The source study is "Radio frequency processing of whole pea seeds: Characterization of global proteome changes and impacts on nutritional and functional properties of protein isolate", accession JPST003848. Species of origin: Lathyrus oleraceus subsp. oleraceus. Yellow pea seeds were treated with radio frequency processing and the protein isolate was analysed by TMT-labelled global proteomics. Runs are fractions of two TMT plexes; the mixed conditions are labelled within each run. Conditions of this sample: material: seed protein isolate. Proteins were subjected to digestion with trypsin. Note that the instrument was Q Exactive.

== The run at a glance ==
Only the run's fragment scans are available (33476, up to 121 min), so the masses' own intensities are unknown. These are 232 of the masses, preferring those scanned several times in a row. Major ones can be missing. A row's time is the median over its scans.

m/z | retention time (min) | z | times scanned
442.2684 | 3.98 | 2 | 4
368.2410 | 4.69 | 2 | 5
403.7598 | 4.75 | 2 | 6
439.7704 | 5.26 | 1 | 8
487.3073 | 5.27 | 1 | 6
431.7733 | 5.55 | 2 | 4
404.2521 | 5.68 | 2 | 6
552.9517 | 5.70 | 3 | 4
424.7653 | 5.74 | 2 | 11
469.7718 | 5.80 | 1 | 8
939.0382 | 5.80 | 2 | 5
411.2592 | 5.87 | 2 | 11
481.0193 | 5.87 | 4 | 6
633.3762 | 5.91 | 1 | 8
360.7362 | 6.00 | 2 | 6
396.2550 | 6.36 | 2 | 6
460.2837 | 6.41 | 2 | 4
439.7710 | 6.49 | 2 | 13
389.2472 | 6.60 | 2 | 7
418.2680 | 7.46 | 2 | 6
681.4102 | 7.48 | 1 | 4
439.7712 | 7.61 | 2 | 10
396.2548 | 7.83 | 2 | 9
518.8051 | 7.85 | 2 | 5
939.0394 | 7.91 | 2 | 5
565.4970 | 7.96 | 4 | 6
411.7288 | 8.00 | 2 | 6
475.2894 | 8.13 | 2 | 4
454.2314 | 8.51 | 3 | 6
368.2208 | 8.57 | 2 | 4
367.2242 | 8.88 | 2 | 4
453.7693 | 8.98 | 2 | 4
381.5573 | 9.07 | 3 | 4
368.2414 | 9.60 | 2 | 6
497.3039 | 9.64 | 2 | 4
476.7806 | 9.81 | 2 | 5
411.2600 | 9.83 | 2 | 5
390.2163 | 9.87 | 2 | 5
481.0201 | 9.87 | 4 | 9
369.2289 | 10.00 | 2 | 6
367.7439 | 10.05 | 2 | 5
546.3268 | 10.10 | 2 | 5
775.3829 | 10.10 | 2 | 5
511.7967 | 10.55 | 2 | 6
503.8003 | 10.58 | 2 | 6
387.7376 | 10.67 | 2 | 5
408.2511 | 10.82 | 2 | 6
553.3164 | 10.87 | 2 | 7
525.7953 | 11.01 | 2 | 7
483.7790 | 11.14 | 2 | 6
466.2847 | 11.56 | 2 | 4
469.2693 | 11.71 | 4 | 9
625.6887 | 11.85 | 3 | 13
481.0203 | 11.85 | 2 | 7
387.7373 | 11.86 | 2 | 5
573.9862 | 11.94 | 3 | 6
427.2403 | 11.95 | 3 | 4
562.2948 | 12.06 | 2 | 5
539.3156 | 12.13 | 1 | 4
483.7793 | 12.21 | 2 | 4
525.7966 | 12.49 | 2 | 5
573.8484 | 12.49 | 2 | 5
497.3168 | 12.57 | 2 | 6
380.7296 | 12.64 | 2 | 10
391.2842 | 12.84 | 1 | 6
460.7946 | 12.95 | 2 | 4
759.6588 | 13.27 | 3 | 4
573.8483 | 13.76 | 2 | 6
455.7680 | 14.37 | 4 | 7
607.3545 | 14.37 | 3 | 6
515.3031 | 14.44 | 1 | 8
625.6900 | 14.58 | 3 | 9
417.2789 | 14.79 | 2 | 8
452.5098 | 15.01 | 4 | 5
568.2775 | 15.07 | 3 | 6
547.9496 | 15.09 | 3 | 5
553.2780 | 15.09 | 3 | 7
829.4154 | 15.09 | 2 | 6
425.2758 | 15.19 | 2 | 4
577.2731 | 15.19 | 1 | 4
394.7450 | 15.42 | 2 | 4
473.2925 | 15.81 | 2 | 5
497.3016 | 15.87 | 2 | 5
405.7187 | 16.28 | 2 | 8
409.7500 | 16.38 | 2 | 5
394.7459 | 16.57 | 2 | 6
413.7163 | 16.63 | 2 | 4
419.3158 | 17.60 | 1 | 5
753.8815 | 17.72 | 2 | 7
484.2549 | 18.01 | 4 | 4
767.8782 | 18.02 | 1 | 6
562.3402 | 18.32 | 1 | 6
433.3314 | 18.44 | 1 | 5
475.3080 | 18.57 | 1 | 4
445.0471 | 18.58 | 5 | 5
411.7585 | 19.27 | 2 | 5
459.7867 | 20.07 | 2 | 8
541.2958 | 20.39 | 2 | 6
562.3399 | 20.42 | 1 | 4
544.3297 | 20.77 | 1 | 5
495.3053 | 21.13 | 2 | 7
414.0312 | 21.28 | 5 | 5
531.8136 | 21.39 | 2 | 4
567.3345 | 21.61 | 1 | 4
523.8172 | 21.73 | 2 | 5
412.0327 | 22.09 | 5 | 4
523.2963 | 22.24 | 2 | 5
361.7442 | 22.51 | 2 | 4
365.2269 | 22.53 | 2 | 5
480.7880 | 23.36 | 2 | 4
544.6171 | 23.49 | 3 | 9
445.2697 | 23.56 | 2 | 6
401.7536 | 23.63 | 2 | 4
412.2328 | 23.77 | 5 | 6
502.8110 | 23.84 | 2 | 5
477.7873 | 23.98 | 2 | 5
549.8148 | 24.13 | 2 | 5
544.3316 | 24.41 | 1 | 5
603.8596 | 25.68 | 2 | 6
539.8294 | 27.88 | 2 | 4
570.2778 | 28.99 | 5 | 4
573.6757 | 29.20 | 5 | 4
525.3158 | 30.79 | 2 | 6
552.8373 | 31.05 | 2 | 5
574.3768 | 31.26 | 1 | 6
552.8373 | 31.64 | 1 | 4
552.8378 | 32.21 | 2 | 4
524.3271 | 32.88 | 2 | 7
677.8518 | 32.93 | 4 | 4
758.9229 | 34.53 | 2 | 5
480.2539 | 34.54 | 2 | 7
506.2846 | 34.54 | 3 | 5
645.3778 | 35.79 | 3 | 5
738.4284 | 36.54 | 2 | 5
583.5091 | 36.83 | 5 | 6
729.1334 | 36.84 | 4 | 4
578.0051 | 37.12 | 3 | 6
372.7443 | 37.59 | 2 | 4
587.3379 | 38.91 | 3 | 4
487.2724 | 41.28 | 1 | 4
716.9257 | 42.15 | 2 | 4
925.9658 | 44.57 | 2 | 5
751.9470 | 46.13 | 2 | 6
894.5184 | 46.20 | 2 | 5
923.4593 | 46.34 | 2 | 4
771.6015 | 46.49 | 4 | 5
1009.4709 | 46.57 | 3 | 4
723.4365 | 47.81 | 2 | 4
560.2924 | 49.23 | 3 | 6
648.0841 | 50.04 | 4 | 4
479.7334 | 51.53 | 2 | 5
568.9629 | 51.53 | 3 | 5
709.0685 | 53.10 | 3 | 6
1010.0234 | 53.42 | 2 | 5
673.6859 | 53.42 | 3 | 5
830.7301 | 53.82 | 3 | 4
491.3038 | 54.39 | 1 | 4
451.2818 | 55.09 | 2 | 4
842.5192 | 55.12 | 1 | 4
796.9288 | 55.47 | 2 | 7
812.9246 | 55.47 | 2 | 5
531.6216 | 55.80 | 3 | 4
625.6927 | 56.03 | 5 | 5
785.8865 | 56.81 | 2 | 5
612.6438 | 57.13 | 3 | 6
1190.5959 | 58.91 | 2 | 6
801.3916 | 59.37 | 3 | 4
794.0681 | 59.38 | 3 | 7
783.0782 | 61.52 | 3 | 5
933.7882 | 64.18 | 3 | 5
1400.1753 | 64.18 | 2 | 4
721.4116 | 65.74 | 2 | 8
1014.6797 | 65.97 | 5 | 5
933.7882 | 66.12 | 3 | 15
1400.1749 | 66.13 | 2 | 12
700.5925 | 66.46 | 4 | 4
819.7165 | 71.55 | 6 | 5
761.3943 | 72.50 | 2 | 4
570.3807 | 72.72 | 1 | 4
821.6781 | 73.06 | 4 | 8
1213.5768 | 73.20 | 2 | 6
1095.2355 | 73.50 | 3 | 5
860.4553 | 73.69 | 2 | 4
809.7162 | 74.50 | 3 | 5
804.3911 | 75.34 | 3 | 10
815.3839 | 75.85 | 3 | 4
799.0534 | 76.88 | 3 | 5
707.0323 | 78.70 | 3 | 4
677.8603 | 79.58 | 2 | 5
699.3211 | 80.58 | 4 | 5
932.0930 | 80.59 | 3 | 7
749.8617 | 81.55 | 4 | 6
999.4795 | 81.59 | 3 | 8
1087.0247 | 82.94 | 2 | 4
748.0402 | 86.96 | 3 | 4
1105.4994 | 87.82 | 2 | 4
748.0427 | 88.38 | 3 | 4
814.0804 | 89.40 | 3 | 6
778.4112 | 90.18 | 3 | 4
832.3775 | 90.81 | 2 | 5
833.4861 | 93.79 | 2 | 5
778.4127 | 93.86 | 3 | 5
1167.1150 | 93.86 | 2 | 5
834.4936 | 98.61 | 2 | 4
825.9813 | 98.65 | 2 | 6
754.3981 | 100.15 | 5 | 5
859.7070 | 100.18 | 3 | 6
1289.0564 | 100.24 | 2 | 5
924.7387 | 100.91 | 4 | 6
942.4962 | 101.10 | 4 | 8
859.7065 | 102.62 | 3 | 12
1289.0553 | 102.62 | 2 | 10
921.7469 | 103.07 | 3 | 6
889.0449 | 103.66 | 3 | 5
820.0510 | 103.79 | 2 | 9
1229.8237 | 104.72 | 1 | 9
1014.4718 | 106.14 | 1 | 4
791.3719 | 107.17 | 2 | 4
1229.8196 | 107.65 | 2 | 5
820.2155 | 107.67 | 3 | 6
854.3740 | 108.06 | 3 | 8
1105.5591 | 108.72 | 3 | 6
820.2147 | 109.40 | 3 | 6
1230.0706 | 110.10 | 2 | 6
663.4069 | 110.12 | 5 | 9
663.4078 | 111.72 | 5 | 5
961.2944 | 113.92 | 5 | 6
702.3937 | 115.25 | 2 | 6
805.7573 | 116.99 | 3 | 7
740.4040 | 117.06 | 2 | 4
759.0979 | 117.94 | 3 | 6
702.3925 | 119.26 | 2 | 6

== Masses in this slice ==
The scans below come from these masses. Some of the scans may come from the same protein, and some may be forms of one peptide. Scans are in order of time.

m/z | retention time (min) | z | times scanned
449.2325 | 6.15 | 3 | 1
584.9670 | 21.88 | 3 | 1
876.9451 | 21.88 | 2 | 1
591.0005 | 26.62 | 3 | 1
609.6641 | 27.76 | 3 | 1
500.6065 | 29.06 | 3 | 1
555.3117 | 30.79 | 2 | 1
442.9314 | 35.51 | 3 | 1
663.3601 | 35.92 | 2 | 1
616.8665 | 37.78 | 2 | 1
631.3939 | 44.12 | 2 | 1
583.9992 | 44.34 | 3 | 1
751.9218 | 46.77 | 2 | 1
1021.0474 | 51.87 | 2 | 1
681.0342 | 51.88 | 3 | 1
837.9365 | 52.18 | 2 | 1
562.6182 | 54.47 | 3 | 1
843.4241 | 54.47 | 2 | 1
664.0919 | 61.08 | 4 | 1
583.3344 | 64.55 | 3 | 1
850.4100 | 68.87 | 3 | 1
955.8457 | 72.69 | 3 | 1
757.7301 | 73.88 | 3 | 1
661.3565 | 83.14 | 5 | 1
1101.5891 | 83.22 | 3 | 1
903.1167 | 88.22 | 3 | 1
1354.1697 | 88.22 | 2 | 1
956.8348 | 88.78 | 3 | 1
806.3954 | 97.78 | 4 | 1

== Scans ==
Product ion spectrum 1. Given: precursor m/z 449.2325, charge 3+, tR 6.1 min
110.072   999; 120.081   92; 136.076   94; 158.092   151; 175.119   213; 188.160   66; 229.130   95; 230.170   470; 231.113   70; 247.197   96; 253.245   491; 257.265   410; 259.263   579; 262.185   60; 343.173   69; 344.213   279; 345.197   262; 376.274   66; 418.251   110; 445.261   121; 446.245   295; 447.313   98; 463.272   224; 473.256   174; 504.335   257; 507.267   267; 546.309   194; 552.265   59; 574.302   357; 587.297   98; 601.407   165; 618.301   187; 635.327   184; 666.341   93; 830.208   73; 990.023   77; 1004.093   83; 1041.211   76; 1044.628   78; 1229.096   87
Peak assignments: 175.119 y1 +R, 507.267 y4 +FNA, 635.327 y5 +Q, 345.197 b1 +[+229.1629]-D, 446.245 b2 +T, 574.302 b3 +Q, 158.092 y1-17, 229.130 y2-17, 343.173 y3-17, 618.301 y5-17, 418.251 a2, 546.309 a3, 110.072 H immonium, 120.081 F immonium, 230.170 intact tag
Likeliest peptide: [+229.1629]-DTQHQFNAR
Chance of being right: 95%
From: ubiquitinyl hydrolase 1 (KIW84_020771, A0A9D4Y5Y5)

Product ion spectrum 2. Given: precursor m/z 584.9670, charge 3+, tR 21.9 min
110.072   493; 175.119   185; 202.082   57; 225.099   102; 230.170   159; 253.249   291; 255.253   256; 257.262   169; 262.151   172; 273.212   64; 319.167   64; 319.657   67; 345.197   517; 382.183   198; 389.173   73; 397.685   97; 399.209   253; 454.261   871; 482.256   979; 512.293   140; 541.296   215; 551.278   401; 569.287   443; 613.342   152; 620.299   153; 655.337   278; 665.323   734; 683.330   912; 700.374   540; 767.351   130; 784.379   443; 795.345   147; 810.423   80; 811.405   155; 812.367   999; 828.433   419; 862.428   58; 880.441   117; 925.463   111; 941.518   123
Peak assignments: 175.119 y1 +R, 262.151 y2 +S, 399.209 y3 +H, 512.293 y4 +L, 613.342 y5 +T, 700.374 y6 +S, 828.433 y7 +Q, 941.518 y8 +L, 345.197 b1 +[+229.1629]-D, 482.256 b2 +H, 569.287 b3 +S, 683.330 b4 +N, 812.367 b5 +E, 925.463 b6 +L, 382.183 y3-17, 810.423 y7-18, 811.405 y7-17, 551.278 b3-18, 665.323 b4-18, 795.345 b5-17, 397.685 b5-18^2+, 454.261 a2, 541.296 a3, 655.337 a4, 784.379 a5, 202.082 int(SN), 225.099 int(HS), 110.072 H immonium, 230.170 intact tag
Likeliest peptide: [+229.1629]-DHSNELQSTLHSR
Chance of being right: 99%
From: CBS domain-containing protein (KIW84_058323, A0A9D4X4N2)

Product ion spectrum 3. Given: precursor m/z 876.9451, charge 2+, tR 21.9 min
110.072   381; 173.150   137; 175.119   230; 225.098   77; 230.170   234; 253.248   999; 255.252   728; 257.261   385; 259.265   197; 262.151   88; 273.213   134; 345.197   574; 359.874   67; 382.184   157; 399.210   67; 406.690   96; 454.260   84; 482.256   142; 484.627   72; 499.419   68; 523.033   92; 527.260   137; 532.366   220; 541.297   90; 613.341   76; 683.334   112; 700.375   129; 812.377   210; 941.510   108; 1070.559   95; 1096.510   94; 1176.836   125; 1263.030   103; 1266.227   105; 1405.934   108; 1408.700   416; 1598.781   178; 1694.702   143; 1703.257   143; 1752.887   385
The same neutral mass as scan 2, at another charge and at about the same time. Recurring here: scan 2's b4, b5, y1, y2, y3, y5, y6 and y8.
Peak assignments: 175.119 y1 +R, 262.151 y2 +S, 399.210 y3 +H, 613.341 y5 +TL, 700.375 y6 +S, 941.510 y8 +LQ, 1070.559 y9 +E, 1408.700 y12 +HSN, 345.197 b1 +[+229.1629]-D, 482.256 b2 +H, 683.334 b4 +SN, 812.377 b5 +E, 527.260 b7^2+ +LQ, 382.184 y3-17, 454.260 a2, 541.297 a3, 1752.887 parent, 110.072 H immonium, 230.170 intact tag
Likeliest peptide: [+229.1629]-DHSNELQSTLHSR
Chance of being right: 99%
From: CBS domain-containing protein (KIW84_058323, A0A9D4X4N2)

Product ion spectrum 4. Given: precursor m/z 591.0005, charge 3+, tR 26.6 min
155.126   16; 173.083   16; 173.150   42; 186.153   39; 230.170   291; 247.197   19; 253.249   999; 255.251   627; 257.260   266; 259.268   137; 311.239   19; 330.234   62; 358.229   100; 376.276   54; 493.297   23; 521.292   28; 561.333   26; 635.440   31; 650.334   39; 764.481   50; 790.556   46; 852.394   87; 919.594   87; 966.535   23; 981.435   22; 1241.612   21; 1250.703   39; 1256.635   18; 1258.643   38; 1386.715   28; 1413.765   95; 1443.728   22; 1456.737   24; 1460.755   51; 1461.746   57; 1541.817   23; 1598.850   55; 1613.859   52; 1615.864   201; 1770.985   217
Peak assignments: 376.276 y1 +K[+229.1629], 790.556 y3 +GK[+229.1629], 919.594 y4 +E, 561.333 y6^2+ +SD, 1250.703 y7 +E, 1413.765 y8 +Y, 358.229 b1 +[+229.1629]-Q, 521.292 b2 +Y, 650.334 b3 +E, 852.394 b5 +SD, 981.435 b6 +E, 330.234 a1, 493.297 a2, 1770.985 parent, 230.170 intact tag
Likeliest peptide: [+229.1629]-QYESDEGK[+229.1629]K[+229.1629]
Chance of being right: 99%
From: 60S ribosomal protein L3 (KIW84_065169, A0A9D4WFY5)

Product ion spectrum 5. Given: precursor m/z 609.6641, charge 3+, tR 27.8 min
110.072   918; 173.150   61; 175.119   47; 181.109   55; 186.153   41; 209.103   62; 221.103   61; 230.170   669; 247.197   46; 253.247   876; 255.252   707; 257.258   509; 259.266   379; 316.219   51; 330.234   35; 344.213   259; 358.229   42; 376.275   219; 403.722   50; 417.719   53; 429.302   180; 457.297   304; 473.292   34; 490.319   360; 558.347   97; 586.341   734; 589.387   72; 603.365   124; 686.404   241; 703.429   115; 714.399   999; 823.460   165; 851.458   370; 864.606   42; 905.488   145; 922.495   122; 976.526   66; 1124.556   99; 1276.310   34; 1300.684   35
Peak assignments: 376.275 y1 +K[+229.1629], 490.319 y2 +N, 589.387 y3 +V, 703.429 y4 +N, 905.488 y6 +SD, 976.526 y7 +A, 344.213 b1 +[+229.1629]-N, 457.297 b2 +I, 586.341 b3 +E, 714.399 b4 +Q, 851.458 b5 +H, 922.495 b6 +A, 1124.556 b8 +SD, 473.292 y2-17, 686.404 y4-17, 417.719 b5-17^2+, 316.219 a1, 429.302 a2, 558.347 a3, 823.460 a5, 181.109 int(HA-28), 209.103 int(HA), 110.072 H immonium, 230.170 intact tag
Likeliest peptide: [+229.1629]-NIEQHASDNVNK[+229.1629]
Chance of being right: 99%
From: Ras- protein RABE1a (KIW84_031801, A0A9D4XRM0)

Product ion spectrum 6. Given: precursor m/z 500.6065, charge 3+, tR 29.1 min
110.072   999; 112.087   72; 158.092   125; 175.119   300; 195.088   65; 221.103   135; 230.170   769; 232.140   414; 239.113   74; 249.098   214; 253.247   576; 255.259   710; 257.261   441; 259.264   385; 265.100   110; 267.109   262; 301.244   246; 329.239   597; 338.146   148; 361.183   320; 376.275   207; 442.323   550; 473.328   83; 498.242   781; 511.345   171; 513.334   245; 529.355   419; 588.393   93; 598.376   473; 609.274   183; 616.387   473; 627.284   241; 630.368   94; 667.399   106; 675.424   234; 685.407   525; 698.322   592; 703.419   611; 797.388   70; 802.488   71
Peak assignments: 175.119 y1 +R, 232.140 y2 +G, 361.183 y3 +E, 498.242 y4 +H, 627.284 y5 +E, 698.322 y6 +A, 797.388 y7 +V, 329.239 b1 +[+229.1629]-V, 442.323 b2 +L, 529.355 b3 +S, 616.387 b4 +S, 703.419 b5 +S, 802.488 b6 +V, 158.092 y1-17, 609.274 y5-18, 511.345 b3-18, 598.376 b4-18, 685.407 b5-18, 301.244 a1, 588.393 a4, 675.424 a5, 239.113 int(EH-28), 249.098 int(EH-18), 267.109 int(EH), 338.146 int(AEH), 110.072 H immonium, 112.087 R-17 immonium, 230.170 intact tag
Likeliest peptide: [+229.1629]-VLSSSVAEHEGR
Chance of being right: 99%
From: PsbP domain-containing protein 4 (KIW84_052493, A0A9D4WMT5)

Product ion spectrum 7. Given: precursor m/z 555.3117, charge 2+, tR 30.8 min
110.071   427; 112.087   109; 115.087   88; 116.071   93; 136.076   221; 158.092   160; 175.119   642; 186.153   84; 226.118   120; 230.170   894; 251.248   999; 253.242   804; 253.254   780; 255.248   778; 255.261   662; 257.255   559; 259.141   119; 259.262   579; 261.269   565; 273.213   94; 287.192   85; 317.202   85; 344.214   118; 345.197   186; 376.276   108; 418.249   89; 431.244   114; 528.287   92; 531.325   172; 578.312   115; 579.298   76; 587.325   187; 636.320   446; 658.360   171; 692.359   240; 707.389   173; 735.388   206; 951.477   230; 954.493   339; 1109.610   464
Peak assignments: 175.119 y1 +R, 531.325 y5, 287.192 b1 +[+229.1629]-G, 579.298 b3 +YE, 636.320 b4 +G, 735.388 b5 +V, 158.092 y1-17, 259.141 y2-17, 707.389 a5, 1109.610 parent, 112.087 R-17 immonium, 136.076 Y immonium, 230.170 intact tag
Likeliest peptide: [+229.1629]-GYEGVVTR
Chance of being right: 98%
From: 60S ribosomal protein L3 (KIW84_065169, A0A9D4WFY5)

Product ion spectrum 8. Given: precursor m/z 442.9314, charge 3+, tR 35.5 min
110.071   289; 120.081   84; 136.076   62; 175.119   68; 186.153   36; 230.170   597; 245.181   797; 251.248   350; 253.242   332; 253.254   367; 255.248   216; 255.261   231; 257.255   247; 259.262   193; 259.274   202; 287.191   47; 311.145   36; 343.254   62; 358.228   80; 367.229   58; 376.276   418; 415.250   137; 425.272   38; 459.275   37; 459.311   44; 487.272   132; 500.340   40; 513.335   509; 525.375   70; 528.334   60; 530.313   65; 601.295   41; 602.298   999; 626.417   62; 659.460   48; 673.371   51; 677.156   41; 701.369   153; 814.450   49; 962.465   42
Peak assignments: 376.276 y1 +K[+229.1629], 513.335 y2 +H, 626.417 y3 +L, 287.191 b1 +[+229.1629]-G, 358.228 b2 +A, 487.272 b3 +E, 602.298 b4 +D, 701.369 b5 +V, 814.450 b6 +L, 459.275 a3, 673.371 a5, 110.071 H immonium, 230.170 intact tag
Likeliest peptide: [+229.1629]-GAEDVLHK[+229.1629]
Chance of being right: 99%
From: Pleckstrin y domain-containing protein 1 (KIW84_054534, A0A9D4WTB7)

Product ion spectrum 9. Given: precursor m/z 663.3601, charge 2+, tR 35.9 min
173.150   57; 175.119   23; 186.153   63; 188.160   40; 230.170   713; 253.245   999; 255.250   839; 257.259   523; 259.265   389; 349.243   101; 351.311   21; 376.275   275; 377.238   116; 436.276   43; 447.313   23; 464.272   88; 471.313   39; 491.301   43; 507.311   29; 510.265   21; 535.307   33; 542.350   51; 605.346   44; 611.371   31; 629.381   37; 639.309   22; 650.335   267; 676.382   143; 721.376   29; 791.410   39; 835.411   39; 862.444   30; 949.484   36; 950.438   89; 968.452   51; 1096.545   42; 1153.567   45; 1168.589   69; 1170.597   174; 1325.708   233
Peak assignments: 376.275 y1 +K[+229.1629], 491.301 y2 +D, 605.346 y3 +N, 676.382 y4 +A, 791.410 y5 +D, 862.444 y6 +A, 949.484 y7 +S, 377.238 b1 +[+229.1629]-F, 464.272 b2 +S, 535.307 b3 +A, 650.335 b4 +D, 721.376 b5 +A, 835.411 b6 +N, 950.438 b7 +D, 349.243 a1, 436.276 a2, 507.311 a3, 1325.708 parent, 230.170 intact tag
Likeliest peptide: [+229.1629]-FSADANDK[+229.1629]
Chance of being right: 99%
From: Phosphoglycerate kinase (KIW84_010284, A0A9D5BBA5)

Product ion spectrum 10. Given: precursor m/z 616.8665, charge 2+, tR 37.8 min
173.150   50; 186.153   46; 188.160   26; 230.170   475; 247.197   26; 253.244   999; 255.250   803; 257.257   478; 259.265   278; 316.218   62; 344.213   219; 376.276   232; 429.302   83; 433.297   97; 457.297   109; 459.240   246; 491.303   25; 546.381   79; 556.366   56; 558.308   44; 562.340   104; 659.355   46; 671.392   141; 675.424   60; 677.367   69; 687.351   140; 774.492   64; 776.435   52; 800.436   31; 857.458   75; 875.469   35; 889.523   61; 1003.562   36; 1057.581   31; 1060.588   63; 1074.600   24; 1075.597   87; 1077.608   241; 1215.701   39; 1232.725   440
Peak assignments: 376.276 y1 +K[+229.1629], 433.297 y2 +G, 546.381 y3 +L, 675.424 y4 +E, 774.492 y5 +V, 889.523 y6 +D, 344.213 b1 +[+229.1629]-N, 459.240 b2 +D, 558.308 b3 +V, 687.351 b4 +E, 800.436 b5 +L, 857.458 b6 +G, 316.218 a1, 659.355 a4, 1232.725 parent, 230.170 intact tag
Likeliest peptide: [+229.1629]-NDVELGK[+229.1629]
Chance of being right: 95%
From: Histone H2A.2 (P40281)

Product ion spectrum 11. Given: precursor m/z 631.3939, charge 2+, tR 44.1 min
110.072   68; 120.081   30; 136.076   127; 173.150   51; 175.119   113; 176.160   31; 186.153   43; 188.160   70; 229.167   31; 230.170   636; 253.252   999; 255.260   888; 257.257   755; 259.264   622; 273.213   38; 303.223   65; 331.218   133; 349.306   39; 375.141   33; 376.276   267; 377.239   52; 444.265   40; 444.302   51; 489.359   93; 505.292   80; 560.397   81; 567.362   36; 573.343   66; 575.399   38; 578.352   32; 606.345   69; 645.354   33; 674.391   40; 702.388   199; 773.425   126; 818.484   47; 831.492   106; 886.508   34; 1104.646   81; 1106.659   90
Peak assignments: 376.276 y1 +K[+229.1629], 489.359 y2 +I, 560.397 y3 +A, 818.484 y5 +EE, 331.218 b1 +[+229.1629]-T, 444.302 b2 +I, 573.343 b3 +E, 702.388 b4 +E, 773.425 b5 +A, 886.508 b6 +I, 303.223 a1, 674.391 a4, 230.170 intact tag
Likeliest peptide: [+229.1629]-TIEEAIK[+229.1629]
Chance of being right: 98%
From: Aldehyde dehydrogenase 1 (KIW84_011059, A0A9D4YQ55)

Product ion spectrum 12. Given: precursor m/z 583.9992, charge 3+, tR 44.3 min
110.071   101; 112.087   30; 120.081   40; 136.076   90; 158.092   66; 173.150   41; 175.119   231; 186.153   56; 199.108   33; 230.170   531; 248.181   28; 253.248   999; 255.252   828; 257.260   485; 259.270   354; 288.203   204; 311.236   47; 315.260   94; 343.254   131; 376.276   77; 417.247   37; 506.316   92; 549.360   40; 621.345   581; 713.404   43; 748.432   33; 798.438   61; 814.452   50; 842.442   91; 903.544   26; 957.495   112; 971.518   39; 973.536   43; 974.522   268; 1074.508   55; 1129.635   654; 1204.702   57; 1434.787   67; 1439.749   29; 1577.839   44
Peak assignments: 175.119 y1 +R, 288.203 y2 +L, 417.247 y3 +E, 903.544 y5 +K[+229.1629]E, 1129.635 y7 +PE, 343.254 b1 +[+229.1629]-L, 506.316 b2 +Y, 621.345 b3 +D, 1204.702 b6 +PEK[+229.1629], 158.092 y1-17, 315.260 a1, 713.404 int(PEK[+229.1629]E), 842.442 int(PEK[+229.1629]EE), 112.087 R-17 immonium, 136.076 Y immonium, 230.170 intact tag
Likeliest peptide: [+229.1629]-LYDPEK[+229.1629]EELR
Chance of being right: 99%
From: ubiquitinyl hydrolase 1 (KIW84_020771, A0A9D4Y5Y5)

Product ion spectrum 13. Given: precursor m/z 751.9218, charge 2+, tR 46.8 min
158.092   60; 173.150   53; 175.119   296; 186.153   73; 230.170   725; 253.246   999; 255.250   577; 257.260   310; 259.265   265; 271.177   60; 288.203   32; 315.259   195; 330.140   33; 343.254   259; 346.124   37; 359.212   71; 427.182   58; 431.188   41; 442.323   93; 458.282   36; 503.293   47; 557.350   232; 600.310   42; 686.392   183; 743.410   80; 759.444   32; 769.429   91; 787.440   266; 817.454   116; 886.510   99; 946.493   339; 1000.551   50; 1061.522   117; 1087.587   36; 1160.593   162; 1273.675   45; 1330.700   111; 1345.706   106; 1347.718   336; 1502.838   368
Peak assignments: 175.119 y1 +R, 288.203 y2 +L, 503.293 y4 +SQ, 817.454 y7 +TVN, 946.493 y8 +E, 1061.522 y9 +D, 1160.593 y10 +V, 343.254 b1 +[+229.1629]-L, 442.323 b2 +V, 557.350 b3 +D, 686.392 b4 +E, 787.440 b5 +T, 886.510 b6 +V, 1000.551 b7 +N, 1087.587 b8 +S, 158.092 y1-17, 271.177 y2-17, 600.310 y5-17, 769.429 b5-18, 315.259 a1, 759.444 a5, 743.410 parent-17^2+, 1502.838 parent, 330.140 int(NSQ), 346.124 int(DET), 230.170 intact tag
Likeliest peptide: [+229.1629]-LVDETVNSQLR
Chance of being right: 99%
From: Eukaryotic translation initiation factor 3 subunit L (KIW84_050768, A0A9D5ACW5)

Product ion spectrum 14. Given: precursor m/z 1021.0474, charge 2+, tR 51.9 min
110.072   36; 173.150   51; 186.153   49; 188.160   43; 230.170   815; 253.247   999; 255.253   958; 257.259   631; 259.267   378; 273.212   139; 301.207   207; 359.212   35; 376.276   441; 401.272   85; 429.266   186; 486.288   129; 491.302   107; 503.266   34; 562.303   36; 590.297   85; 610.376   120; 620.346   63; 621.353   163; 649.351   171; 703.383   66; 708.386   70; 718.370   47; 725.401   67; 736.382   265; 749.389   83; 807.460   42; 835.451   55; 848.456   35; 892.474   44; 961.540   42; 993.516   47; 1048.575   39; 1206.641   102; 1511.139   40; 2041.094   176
Peak assignments: 376.276 y1 +K[+229.1629], 491.302 y2 +D, 620.346 y3 +E, 749.389 y4 +E, 848.456 y5 +V, 961.540 y6 +L, 1048.575 y7 +S, 1206.641 y9 +GT, 301.207 b1 +[+229.1629]-A, 429.266 b2 +Q, 486.288 b3 +G, 649.351 b4 +Y, 736.382 b5 +S, 835.451 b6 +V, 892.474 b7 +G, 993.516 b8 +T, 718.370 b5-18, 273.212 a1, 401.272 a2, 621.353 a4, 708.386 a5, 807.460 a6, 2041.094 parent, 230.170 intact tag
Likeliest peptide: [+229.1629]-AQGYSVGTSLVEEDK[+229.1629]
Chance of being right: 99%
From: Phosphoglycerate kinase (KIW84_010284, A0A9D5BBA5)

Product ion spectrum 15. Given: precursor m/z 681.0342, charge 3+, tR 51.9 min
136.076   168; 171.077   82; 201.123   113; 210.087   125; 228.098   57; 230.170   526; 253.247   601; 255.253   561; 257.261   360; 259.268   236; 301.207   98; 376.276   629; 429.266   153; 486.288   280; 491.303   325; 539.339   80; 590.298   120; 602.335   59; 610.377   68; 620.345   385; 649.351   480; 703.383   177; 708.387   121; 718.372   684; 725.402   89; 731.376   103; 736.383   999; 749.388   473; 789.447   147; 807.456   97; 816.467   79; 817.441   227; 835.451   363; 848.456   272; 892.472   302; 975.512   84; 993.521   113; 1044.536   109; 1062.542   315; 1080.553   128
The same neutral mass as scan 14, in a different charge state and at about the same time. Shared peaks include scan 14's b6, b7, b8, y1, y2, y3, y4 and y5.
Peak assignments: 376.276 y1 +K[+229.1629], 491.303 y2 +D, 620.345 y3 +E, 749.388 y4 +E, 848.456 y5 +V, 301.207 b1 +[+229.1629]-A, 429.266 b2 +Q, 486.288 b3 +G, 649.351 b4 +Y, 736.383 b5 +S, 835.451 b6 +V, 892.472 b7 +G, 993.521 b8 +T, 1080.553 b9 +S, 602.335 y3-18, 731.376 y4-18, 718.372 b5-18, 817.441 b6-18, 975.512 b8-18, 1062.542 b9-18, 708.387 a5, 807.456 a6, 201.123 int(SL), 136.076 Y immonium, 230.170 intact tag
Likeliest peptide: [+229.1629]-AQGYSVGTSLVEEDK[+229.1629]
Chance of being right: 99%
From: Phosphoglycerate kinase (KIW84_010284, A0A9D5BBA5)

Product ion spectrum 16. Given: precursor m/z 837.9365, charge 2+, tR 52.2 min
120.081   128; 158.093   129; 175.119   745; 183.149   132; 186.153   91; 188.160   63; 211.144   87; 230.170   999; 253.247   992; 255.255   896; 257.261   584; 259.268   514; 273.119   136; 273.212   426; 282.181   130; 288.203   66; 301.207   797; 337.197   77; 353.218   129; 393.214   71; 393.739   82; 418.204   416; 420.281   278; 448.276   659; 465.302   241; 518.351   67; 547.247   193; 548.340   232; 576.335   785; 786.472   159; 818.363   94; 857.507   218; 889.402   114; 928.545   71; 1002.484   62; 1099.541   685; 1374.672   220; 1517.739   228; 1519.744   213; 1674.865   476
Peak assignments: 175.119 y1 +R, 418.204 y4 +GAD, 547.247 y5 +E, 818.363 y8 +AAE, 889.402 y9 +A, 1002.484 y10 +L, 1099.541 y11 +P, 1374.672 y13 +FQ, 301.207 b1 +[+229.1629]-A, 448.276 b2 +F, 576.335 b3 +Q, 786.472 b5 +PL, 857.507 b6 +A, 928.545 b7 +A, 158.093 y1-17, 273.119 y2-17, 273.212 a1, 420.281 a2, 548.340 a3, 1674.865 parent, 183.149 int(PL-28), 211.144 int(PL), 282.181 int(PLA), 353.218 int(PLAA), 120.081 F immonium, 230.170 intact tag
Likeliest peptide: [+229.1629]-AFQPLAAAEEGADR
Chance of being right: 99%
From: ATP-dependent Clp protease proteolytic subunit (KIW84_064407, A0A9D5AB12)

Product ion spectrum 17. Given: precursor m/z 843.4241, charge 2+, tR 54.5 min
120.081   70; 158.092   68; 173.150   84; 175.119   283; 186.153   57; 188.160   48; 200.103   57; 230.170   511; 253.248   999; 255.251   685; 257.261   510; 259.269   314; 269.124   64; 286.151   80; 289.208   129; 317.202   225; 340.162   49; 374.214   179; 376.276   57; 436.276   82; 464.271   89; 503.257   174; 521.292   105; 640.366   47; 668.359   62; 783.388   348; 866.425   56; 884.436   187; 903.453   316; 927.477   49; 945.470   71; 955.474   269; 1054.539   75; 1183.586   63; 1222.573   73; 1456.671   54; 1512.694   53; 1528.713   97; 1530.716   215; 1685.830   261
Peak assignments: 175.119 y1 +R, 374.214 y3 +AQ, 503.257 y4 +E, 903.453 y8, 1222.573 y11 +GFD, 317.202 b1 +[+229.1629]-S, 464.271 b2 +F, 521.292 b3 +G, 668.359 b4 +F, 783.388 b5 +D, 884.436 b6 +T, 955.474 b7 +A, 1054.539 b8 +V, 1183.586 b9 +E, 158.092 y1-17, 286.151 y2-17, 866.425 b6-18, 289.208 a1, 436.276 a2, 640.366 a4, 927.477 a7, 1685.830 parent, 200.103 int(AQ), 120.081 F immonium, 230.170 intact tag
Likeliest peptide: [+229.1629]-SFGFDTAVEEAQR
Chance of being right: 99%
From: ATP-dependent 6-phosphofructokinase (PFK, A0A9D4WK30)

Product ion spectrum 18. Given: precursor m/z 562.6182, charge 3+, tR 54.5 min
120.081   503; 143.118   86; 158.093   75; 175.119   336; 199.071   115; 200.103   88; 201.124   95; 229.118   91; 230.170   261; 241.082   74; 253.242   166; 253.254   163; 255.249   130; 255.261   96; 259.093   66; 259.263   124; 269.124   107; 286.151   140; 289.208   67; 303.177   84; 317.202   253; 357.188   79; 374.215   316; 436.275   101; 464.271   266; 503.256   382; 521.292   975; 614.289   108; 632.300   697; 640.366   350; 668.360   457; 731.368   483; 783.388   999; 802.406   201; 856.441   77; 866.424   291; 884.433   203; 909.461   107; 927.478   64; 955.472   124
Same neutral mass as scan 17, in a different charge state and at about the same time. Recurring here: that scan's b3, b4, b5, b6, b7, y1, y3 and y4.
Peak assignments: 175.119 y1 +R, 303.177 y2 +Q, 374.215 y3 +A, 503.256 y4 +E, 632.300 y5 +E, 731.368 y6 +V, 802.406 y7 +A, 317.202 b1 +[+229.1629]-S, 464.271 b2 +F, 521.292 b3 +G, 668.360 b4 +F, 783.388 b5 +D, 884.433 b6 +T, 955.472 b7 +A, 158.093 y1-17, 286.151 y2-17, 357.188 y3-17, 614.289 y5-18, 866.424 b6-18, 289.208 a1, 436.275 a2, 640.366 a4, 856.441 a6, 927.478 a7, 200.103 int(AQ), 201.124 int(VE-28), 229.118 int(VE), 241.082 int(EE-18), 259.093 int(EE), 120.081 F immonium, 230.170 intact tag
Likeliest peptide: [+229.1629]-SFGFDTAVEEAQR
Chance of being right: 99%
From: ATP-dependent 6-phosphofructokinase (PFK, A0A9D4WK30)

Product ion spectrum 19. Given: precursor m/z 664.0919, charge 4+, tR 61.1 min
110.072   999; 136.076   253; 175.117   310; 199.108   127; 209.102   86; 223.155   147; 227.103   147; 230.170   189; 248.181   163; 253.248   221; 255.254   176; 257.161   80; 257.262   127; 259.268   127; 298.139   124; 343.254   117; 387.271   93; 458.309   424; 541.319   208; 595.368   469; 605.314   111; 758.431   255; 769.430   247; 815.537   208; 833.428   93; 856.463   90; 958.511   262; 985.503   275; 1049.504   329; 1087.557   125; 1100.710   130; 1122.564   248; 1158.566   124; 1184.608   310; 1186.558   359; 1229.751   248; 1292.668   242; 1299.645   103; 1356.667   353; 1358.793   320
Peak assignments: 175.117 y1 +R, 387.271 y3 +IV, 458.309 y4 +A, 595.368 y5 +H, 758.431 y6 +Y, 958.511 y8 +AE, 1087.557 y9 +E, 1184.608 y10 +P, 343.254 b1 +[+229.1629]-L, 605.314 b3 +M[+15.9949]D, 833.428 b5 +ID, 1049.504 b7 +SE, 1186.558 b8 +H, 1299.645 b9 +L, 1356.667 b10 +G, 257.161 y2-17, 541.319 b3-64, 769.430 b5-64, 856.463 b6-64, 985.503 b7-64, 1122.564 b8-64, 1292.668 b10-64, 1158.566 a8, 199.108 int(PE-28), 209.102 int(HA), 227.103 int(PE), 298.139 int(PEA), 110.072 H immonium, 136.076 Y immonium, 230.170 intact tag
Likeliest peptide: [+229.1629]-LM[+15.9949]DIDSEHLGIPEAEYHAIVR
Chance of being right: 99%
From: Proliferating cell nuclear antigen (PCNA, O82134)

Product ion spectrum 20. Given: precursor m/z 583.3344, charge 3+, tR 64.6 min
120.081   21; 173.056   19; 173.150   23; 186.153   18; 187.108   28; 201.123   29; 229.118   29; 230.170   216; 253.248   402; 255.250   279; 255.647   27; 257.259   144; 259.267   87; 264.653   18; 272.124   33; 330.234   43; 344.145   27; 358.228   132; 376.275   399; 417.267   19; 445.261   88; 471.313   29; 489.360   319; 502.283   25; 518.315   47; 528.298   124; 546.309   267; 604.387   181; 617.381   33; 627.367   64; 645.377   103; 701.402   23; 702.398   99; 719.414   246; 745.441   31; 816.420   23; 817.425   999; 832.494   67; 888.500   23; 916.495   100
Peak assignments: 376.275 y1 +K[+229.1629], 489.360 y2 +L, 604.387 y3 +D, 719.414 y4 +D, 832.494 y5 +L, 358.228 b1 +[+229.1629]-Q, 445.261 b2 +S, 546.309 b3 +T, 645.377 b4 +V, 702.398 b5 +G, 817.425 b6 +D, 916.495 b7 +V, 701.402 y4-18, 528.298 b3-18, 627.367 b4-18, 330.234 a1, 417.267 a2, 518.315 a3, 617.381 a4, 888.500 a7, 173.056 int(GD), 201.123 int(TV), 229.118 int(LD), 272.124 int(VGD), 344.145 int(LDD), 230.170 intact tag
Likeliest peptide: [+229.1629]-QSTVGDVLDDLK[+229.1629]
Chance of being right: 99%
From: ubiquitinyl hydrolase 1 (KIW84_020771, A0A9D4Y5Y5)

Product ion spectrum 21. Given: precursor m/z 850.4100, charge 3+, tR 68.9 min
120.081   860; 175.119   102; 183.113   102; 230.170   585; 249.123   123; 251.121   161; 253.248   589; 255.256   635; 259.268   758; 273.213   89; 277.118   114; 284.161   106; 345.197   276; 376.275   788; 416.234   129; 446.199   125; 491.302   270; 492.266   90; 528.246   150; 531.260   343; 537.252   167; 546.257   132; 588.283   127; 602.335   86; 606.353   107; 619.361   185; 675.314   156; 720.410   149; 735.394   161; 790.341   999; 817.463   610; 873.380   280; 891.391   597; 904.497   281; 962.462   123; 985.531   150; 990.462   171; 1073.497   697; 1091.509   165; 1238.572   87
Peak assignments: 376.275 y1 +K[+229.1629], 491.302 y2 +D, 619.361 y3 +Q, 720.410 y4 +T, 817.463 y5 +P, 904.497 y6 +S, 416.234 b2 +[+229.1629]-AD, 531.260 b3 +D, 588.283 b4 +G, 675.314 b5 +S, 790.341 b6 +D, 891.391 b7 +T, 990.462 b8 +V, 1091.509 b9 +T, 1238.572 b10 +F, 602.335 y3-17, 873.380 b7-18, 1073.497 b9-18, 273.213 a1, 962.462 a8, 249.123 int(TF), 277.118 int(FE), 120.081 F immonium, 230.170 intact tag
Likeliest peptide: [+229.1629]-ADDGSDTVTFMFESPTQDK[+229.1629]
Chance of being right: 99%
From: Proliferating cell nuclear antigen (PCNA, O82134)

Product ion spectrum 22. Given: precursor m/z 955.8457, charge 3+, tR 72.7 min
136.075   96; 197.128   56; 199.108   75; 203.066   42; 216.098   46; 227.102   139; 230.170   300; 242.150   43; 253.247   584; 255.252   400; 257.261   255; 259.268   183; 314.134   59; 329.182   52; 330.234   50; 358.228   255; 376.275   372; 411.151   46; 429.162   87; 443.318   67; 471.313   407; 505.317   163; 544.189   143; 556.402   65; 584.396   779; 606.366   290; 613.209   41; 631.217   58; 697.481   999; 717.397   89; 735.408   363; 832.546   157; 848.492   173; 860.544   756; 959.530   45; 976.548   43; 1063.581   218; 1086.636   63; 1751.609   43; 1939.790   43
Peak assignments: 376.275 y1 +K[+229.1629], 505.317 y2 +E, 606.366 y3 +T, 735.408 y4 +E, 848.492 y5 +I, 976.548 y6 +Q, 1063.581 y7 +S, 358.228 b1 +[+229.1629]-Q, 471.313 b2 +L, 584.396 b3 +L, 697.481 b4 +L, 860.544 b5 +Y, 1086.636 b7 +PE, 717.397 y4-18, 959.530 y6-17, 330.234 a1, 443.318 a2, 556.402 a3, 832.546 a5, 199.108 int(PE-28), 203.066 int(SD), 216.098 int(SQ), 227.102 int(PE), 242.150 int(QL), 314.134 int(PES), 329.182 int(QLS), 429.162 int(PESD), 544.189 int(PESDD), 631.217 int(PESDDS), 136.075 Y immonium, 230.170 intact tag
Likeliest peptide: [+229.1629]-QLLLYPESDDSAQLSQIETEK[+229.1629]
Chance of being right: 99%
From: Pyrophosphate--fructose 6-phosphate 1-phosphotransferase subunit alpha (PFP-ALPHA, A0A9D4WAF6)

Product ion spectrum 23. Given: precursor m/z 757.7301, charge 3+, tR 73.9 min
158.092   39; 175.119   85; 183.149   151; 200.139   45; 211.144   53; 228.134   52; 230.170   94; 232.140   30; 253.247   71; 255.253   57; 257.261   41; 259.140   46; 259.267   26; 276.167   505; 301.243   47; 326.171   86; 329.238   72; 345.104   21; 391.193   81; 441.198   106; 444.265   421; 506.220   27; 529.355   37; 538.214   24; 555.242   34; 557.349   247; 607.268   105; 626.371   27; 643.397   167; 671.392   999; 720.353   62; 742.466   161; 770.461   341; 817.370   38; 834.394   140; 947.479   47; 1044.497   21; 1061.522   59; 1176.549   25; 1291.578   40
Peak assignments: 175.119 y1 +R, 276.167 y2 +T, 391.193 y3 +D, 506.220 y4 +D, 607.268 y5 +T, 720.353 y6 +I, 834.394 y7 +N, 947.479 y8 +L, 1061.522 y9 +N, 1176.549 y10 +D, 1291.578 y11 +D, 329.238 b1 +[+229.1629]-V, 444.265 b2 +D, 557.349 b3 +L, 671.392 b4 +N, 770.461 b5 +V, 158.092 y1-17, 259.140 y2-17, 817.370 y7-17, 1044.497 y9-17, 301.243 a1, 529.355 a3, 643.397 a4, 742.466 a5, 183.149 int(PL-28), 200.139 int(LN-28), 211.144 int(PL), 228.134 int(LN), 326.171 int(PLD), 345.104 int(DDN), 441.198 int(PLDD), 555.242 int(PLDDN), 230.170 intact tag
Likeliest peptide: [+229.1629]-VDLNVPLDDNLNITDDTR
Chance of being right: 99%
From: Phosphoglycerate kinase (KIW84_010284, A0A9D5BBA5)

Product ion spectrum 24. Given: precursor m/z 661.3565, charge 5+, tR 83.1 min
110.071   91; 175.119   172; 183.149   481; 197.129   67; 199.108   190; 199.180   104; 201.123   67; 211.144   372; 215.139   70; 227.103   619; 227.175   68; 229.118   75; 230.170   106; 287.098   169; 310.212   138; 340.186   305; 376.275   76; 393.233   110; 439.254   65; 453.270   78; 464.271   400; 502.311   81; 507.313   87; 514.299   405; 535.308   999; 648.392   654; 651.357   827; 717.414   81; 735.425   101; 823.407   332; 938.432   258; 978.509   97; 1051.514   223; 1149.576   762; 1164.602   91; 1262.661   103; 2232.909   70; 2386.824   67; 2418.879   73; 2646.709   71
Peak assignments: 175.119 y1 +R, 514.299 y4 +PIE, 651.357 y5 +H, 823.407 y7 +GD, 938.432 y8 +D, 1051.514 y9 +L, 1164.602 y10 +L, 393.233 b1 +[+229.1629]-Y, 464.271 b2 +A, 535.308 b3 +A, 648.392 b4 +I, 735.425 b5 +S, 978.509 b7 +QD, 1149.576 b9 +NG, 1262.661 b10 +L, 717.414 b5-18, 507.313 a3, 183.149 int(PI-28), 197.129 int(VP), 199.108 int(EP-28), 199.180 int(IL-28), 201.123 int(IS), 211.144 int(PI), 227.103 int(EP), 227.175 int(IL), 229.118 int(VE), 287.098 int(DNG), 310.212 int(LVP), 340.186 int(PEI), 439.254 int(PIVE), 453.270 int(PEIL), 110.071 H immonium, 230.170 intact tag
Likeliest peptide: [+229.1629]-YAAISQDNGLVPIVEPEILLDGDHPIER
Chance of being right: 99%
From: Fructose-bisphosphate aldolase (KIW84_065976, A0A9D4WGV9)

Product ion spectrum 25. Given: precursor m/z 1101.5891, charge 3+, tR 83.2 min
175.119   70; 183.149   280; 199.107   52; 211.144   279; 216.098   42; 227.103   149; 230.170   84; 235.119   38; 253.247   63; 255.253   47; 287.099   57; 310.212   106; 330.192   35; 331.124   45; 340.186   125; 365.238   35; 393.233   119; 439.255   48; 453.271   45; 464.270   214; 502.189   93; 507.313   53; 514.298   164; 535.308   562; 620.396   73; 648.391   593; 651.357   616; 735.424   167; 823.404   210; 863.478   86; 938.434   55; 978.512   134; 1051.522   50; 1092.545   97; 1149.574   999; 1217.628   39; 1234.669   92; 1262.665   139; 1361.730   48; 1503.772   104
The same neutral mass as scan 24, at another charge and at about the same time. Recurring here: that scan's b9, b10, y1, y4, y5, y7, y8 and y9.
Peak assignments: 175.119 y1 +R, 514.298 y4 +PIE, 651.357 y5 +H, 823.404 y7 +GD, 938.434 y8 +D, 1051.522 y9 +L, 1503.772 y13, 393.233 b1 +[+229.1629]-Y, 464.270 b2 +A, 535.308 b3 +A, 648.391 b4 +I, 735.424 b5 +S, 863.478 b6 +Q, 978.512 b7 +D, 1092.545 b8 +N, 1149.574 b9 +G, 1262.665 b10 +L, 1361.730 b11 +V, 365.238 a1, 507.313 a3, 620.396 a4, 1234.669 a10, 183.149 int(PI-28), 199.107 int(EP-28), 211.144 int(PI), 216.098 int(SQ), 227.103 int(EP), 235.119 int(HP), 287.099 int(DNG), 310.212 int(LVP), 331.124 int(SQD), 340.186 int(PEI), 439.255 int(PIVE), 453.271 int(PEIL), 230.170 intact tag
Likeliest peptide: [+229.1629]-YAAISQDNGLVPIVEPEILLDGDHPIER
Chance of being right: 99%
From: Fructose-bisphosphate aldolase (KIW84_065976, A0A9D4WGV9)

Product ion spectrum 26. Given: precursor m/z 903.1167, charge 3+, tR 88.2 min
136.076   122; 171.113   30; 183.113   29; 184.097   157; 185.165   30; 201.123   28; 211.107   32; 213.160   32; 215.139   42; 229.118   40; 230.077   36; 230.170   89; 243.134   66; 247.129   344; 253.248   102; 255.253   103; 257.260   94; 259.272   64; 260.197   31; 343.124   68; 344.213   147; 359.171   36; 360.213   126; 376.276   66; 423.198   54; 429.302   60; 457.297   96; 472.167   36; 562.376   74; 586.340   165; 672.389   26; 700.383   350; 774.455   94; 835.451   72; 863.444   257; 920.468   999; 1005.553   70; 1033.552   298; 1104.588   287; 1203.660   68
Peak assignments: 376.276 y1 +K[+229.1629], 562.376 y3 +SV, 774.455 y5 +PD, 343.124 b3 +[+42.0106]-AND, 472.167 b4 +E, 136.076 Y immonium, 230.170 intact tag
Likeliest peptide: [+42.0106]-ANDELQSLDLGYDPNFVPDSVK[+229.1629]
Chance of being right: 60%
From: Eukaryotic translation initiation factor 3 subunit L (KIW84_050768, A0A9D5ACW5), if the peptide is right

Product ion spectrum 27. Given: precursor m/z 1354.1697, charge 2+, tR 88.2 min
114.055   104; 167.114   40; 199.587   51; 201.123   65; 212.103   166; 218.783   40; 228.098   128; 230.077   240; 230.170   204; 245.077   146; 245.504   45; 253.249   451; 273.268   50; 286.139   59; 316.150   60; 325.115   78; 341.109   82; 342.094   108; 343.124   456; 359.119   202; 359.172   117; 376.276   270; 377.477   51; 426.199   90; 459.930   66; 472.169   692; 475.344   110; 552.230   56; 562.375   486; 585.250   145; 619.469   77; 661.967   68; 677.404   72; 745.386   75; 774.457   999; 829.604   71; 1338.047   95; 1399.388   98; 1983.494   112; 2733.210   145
Peak assignments: 376.276 y1 +K[+229.1629], 475.344 y2 +V, 562.375 y3 +S, 677.404 y4 +D, 774.457 y5 +P, 114.055 b1 +[+42.0106]-A, 228.098 b2 +N, 343.124 b3 +D, 472.169 b4 +E, 585.250 b5 +L, 325.115 b3-18, 201.123 int(SL), 212.103 int(PN), 230.077 int(ND), 245.077 int(DE), 286.139 int(DLG), 316.150 int(SLD), 341.109 int(NDE-18), 359.119 int(NDE), 359.172 int(PNF), 230.170 intact tag
Likeliest peptide: [+42.0106]-ANDELQSLDLGYDPNFVPDSVK[+229.1629]
Chance of being right: 90%
From: Eukaryotic translation initiation factor 3 subunit L (KIW84_050768, A0A9D5ACW5)

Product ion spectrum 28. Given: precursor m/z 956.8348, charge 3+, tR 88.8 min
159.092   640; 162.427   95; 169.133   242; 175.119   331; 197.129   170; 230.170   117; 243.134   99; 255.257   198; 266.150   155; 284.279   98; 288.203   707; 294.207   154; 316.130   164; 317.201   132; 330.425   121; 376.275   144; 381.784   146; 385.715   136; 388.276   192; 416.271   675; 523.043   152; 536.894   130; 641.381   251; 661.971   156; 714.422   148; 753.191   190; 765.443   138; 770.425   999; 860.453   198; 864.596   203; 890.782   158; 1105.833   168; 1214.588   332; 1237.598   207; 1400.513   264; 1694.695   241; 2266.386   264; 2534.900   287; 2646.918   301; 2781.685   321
Peak assignments: 175.119 y1 +R, 288.203 y2 +L, 860.453 y8, 317.201 b1 +[+229.1629]-S, 416.271 b2 +V, 641.381 b4 +PQ, 770.425 b5 +E, 1214.588 b8 +WEE, 388.276 a2, 169.133 int(VP-28), 197.129 int(VP), 243.134 int(EI), 316.130 int(EW), 159.092 W immonium, 230.170 intact tag
Likeliest peptide: [+229.1629]-SVPQEWEEVPVSIADLGGTEIDLR
Chance of being right: 90%
From: PsbP domain-containing protein 4 (KIW84_052493, A0A9D4WMT5)

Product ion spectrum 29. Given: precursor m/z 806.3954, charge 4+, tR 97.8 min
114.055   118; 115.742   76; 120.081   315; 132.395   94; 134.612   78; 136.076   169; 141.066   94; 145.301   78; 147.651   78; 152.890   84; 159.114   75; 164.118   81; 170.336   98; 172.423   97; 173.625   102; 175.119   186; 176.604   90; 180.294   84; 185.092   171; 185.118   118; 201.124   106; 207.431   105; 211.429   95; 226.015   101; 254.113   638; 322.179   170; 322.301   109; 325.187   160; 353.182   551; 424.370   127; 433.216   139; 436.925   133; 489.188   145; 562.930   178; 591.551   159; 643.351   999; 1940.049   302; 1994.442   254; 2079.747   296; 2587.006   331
Peak assignments: 175.119 y1 +R, 433.216 y4 +GNS, 643.351 y6 +PL, 322.179 y6^2+, 114.055 b1 +[+42.0106]-A, 185.092 b2 +A, 254.113 b3-18, 353.182 b4-18, 201.124 int(TV), 120.081 F immonium
Likeliest peptide: [+42.0106]-AASVFTVSQDGTGDFQTVQEAIDAVPLGNSR
Chance of being right: 60%
From: Pectinesterase (KIW84_036035, A0A9D4Y382), if the peptide is right

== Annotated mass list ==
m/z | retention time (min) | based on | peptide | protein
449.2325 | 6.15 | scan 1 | [+229.1629]-DTQHQFNAR | ubiquitinyl hydrolase 1 (A0A9D4Y5Y5)
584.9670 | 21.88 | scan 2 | [+229.1629]-DHSNELQSTLHSR | CBS domain-containing protein (A0A9D4X4N2)
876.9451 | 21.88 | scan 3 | [+229.1629]-DHSNELQSTLHSR | CBS domain-containing protein (A0A9D4X4N2)
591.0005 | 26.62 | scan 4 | [+229.1629]-QYESDEGK[+229.1629]K[+229.1629] | 60S ribosomal protein L3 (A0A9D4WFY5)
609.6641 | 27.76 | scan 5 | [+229.1629]-NIEQHASDNVNK[+229.1629] | Ras- protein RABE1a (A0A9D4XRM0)
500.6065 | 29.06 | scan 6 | [+229.1629]-VLSSSVAEHEGR | PsbP domain-containing protein 4 (A0A9D4WMT5)
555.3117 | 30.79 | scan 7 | [+229.1629]-GYEGVVTR | 60S ribosomal protein L3 (A0A9D4WFY5)
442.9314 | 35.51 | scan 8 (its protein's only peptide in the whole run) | [+229.1629]-GAEDVLHK[+229.1629] | Pleckstrin y domain-containing protein 1 (A0A9D4WTB7) (rests on one peptide)
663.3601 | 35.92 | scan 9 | [+229.1629]-FSADANDK[+229.1629] | Phosphoglycerate kinase (A0A9D5BBA5)
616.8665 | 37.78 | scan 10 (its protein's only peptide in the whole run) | [+229.1629]-NDVELGK[+229.1629] | Histone H2A.2 (P40281) (rests on one peptide)
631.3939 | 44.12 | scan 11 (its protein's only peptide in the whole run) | [+229.1629]-TIEEAIK[+229.1629] | Aldehyde dehydrogenase 1 (A0A9D4YQ55) (rests on one peptide)
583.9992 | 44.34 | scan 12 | [+229.1629]-LYDPEK[+229.1629]EELR | ubiquitinyl hydrolase 1 (A0A9D4Y5Y5)
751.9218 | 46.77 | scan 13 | [+229.1629]-LVDETVNSQLR | Eukaryotic translation initiation factor 3 subunit L (A0A9D5ACW5)
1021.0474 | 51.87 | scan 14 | [+229.1629]-AQGYSVGTSLVEEDK[+229.1629] | Phosphoglycerate kinase (A0A9D5BBA5)
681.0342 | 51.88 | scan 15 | [+229.1629]-AQGYSVGTSLVEEDK[+229.1629] | Phosphoglycerate kinase (A0A9D5BBA5)
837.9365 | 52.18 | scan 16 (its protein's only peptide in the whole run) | [+229.1629]-AFQPLAAAEEGADR | ATP-dependent Clp protease proteolytic subunit (A0A9D5AB12) (rests on one peptide)
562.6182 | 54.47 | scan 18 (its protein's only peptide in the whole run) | [+229.1629]-SFGFDTAVEEAQR | PFK (rests on one peptide)
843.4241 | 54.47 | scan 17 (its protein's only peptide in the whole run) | [+229.1629]-SFGFDTAVEEAQR | PFK (rests on one peptide)
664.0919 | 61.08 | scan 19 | [+229.1629]-LM[+15.9949]DIDSEHLGIPEAEYHAIVR | PCNA
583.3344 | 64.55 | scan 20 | [+229.1629]-QSTVGDVLDDLK[+229.1629] | ubiquitinyl hydrolase 1 (A0A9D4Y5Y5)
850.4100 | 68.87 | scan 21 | [+229.1629]-ADDGSDTVTFMFESPTQDK[+229.1629] | PCNA
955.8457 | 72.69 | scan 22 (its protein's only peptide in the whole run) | [+229.1629]-QLLLYPESDDSAQLSQIETEK[+229.1629] | PFP-ALPHA (rests on one peptide)
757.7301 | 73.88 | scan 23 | [+229.1629]-VDLNVPLDDNLNITDDTR | Phosphoglycerate kinase (A0A9D5BBA5)
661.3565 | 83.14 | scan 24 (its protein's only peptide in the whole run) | [+229.1629]-YAAISQDNGLVPIVEPEILLDGDHPIER | Fructose-bisphosphate aldolase (A0A9D4WGV9) (rests on one peptide)
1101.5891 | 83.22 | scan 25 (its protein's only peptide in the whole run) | [+229.1629]-YAAISQDNGLVPIVEPEILLDGDHPIER | Fructose-bisphosphate aldolase (A0A9D4WGV9) (rests on one peptide)
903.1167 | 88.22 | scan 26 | [+42.0106]-ANDELQSLDLGYDPNFVPDSVK[+229.1629] (uncertain) | Eukaryotic translation initiation factor 3 subunit L (A0A9D5ACW5), if the peptide is right
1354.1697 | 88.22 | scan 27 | [+42.0106]-ANDELQSLDLGYDPNFVPDSVK[+229.1629] | Eukaryotic translation initiation factor 3 subunit L (A0A9D5ACW5)
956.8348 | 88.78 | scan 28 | [+229.1629]-SVPQEWEEVPVSIADLGGTEIDLR | PsbP domain-containing protein 4 (A0A9D4WMT5)
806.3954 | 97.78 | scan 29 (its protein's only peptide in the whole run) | [+42.0106]-AASVFTVSQDGTGDFQTVQEAIDAVPLGNSR (uncertain) | Pectinesterase (A0A9D4Y382), if the peptide is right (rests on one peptide)

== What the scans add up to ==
- Scans 1, 12 and 20: 3 peptides of ubiquitinyl hydrolase 1 (KIW84_020771, A0A9D4Y5Y5). These scans cover residues 171-179, 732-741 and 960-971 of its 1152 residues.
- Scans 4 and 7: 2 peptides of 60S ribosomal protein L3 (KIW84_065169, A0A9D4WFY5). These scans cover residues 136-144 and 228-235 of its 389 residues.
- Scans 6 and 28: 2 peptides of PsbP domain-containing protein 4 (KIW84_052493, A0A9D4WMT5). These scans cover residues 128-151 and 206-217 of its 269 residues.
- Scans 9, 14, 15 and 23: 3 peptides of Phosphoglycerate kinase (KIW84_010284, A0A9D5BBA5). These scans cover residues 118-135, 327-341 and 371-378 of its 495 residues.
- Scans 13 and 27: 2 peptides of Eukaryotic translation initiation factor 3 subunit L (KIW84_050768, A0A9D5ACW5). These scans cover residues 2-23 and 331-341 of its 509 residues. Scan 26 may belong here too.
- Scans 19 and 21: 2 peptides of Proliferating cell nuclear antigen (PCNA, O82134). These scans cover residues 92-110 and 118-138 of its 266 residues.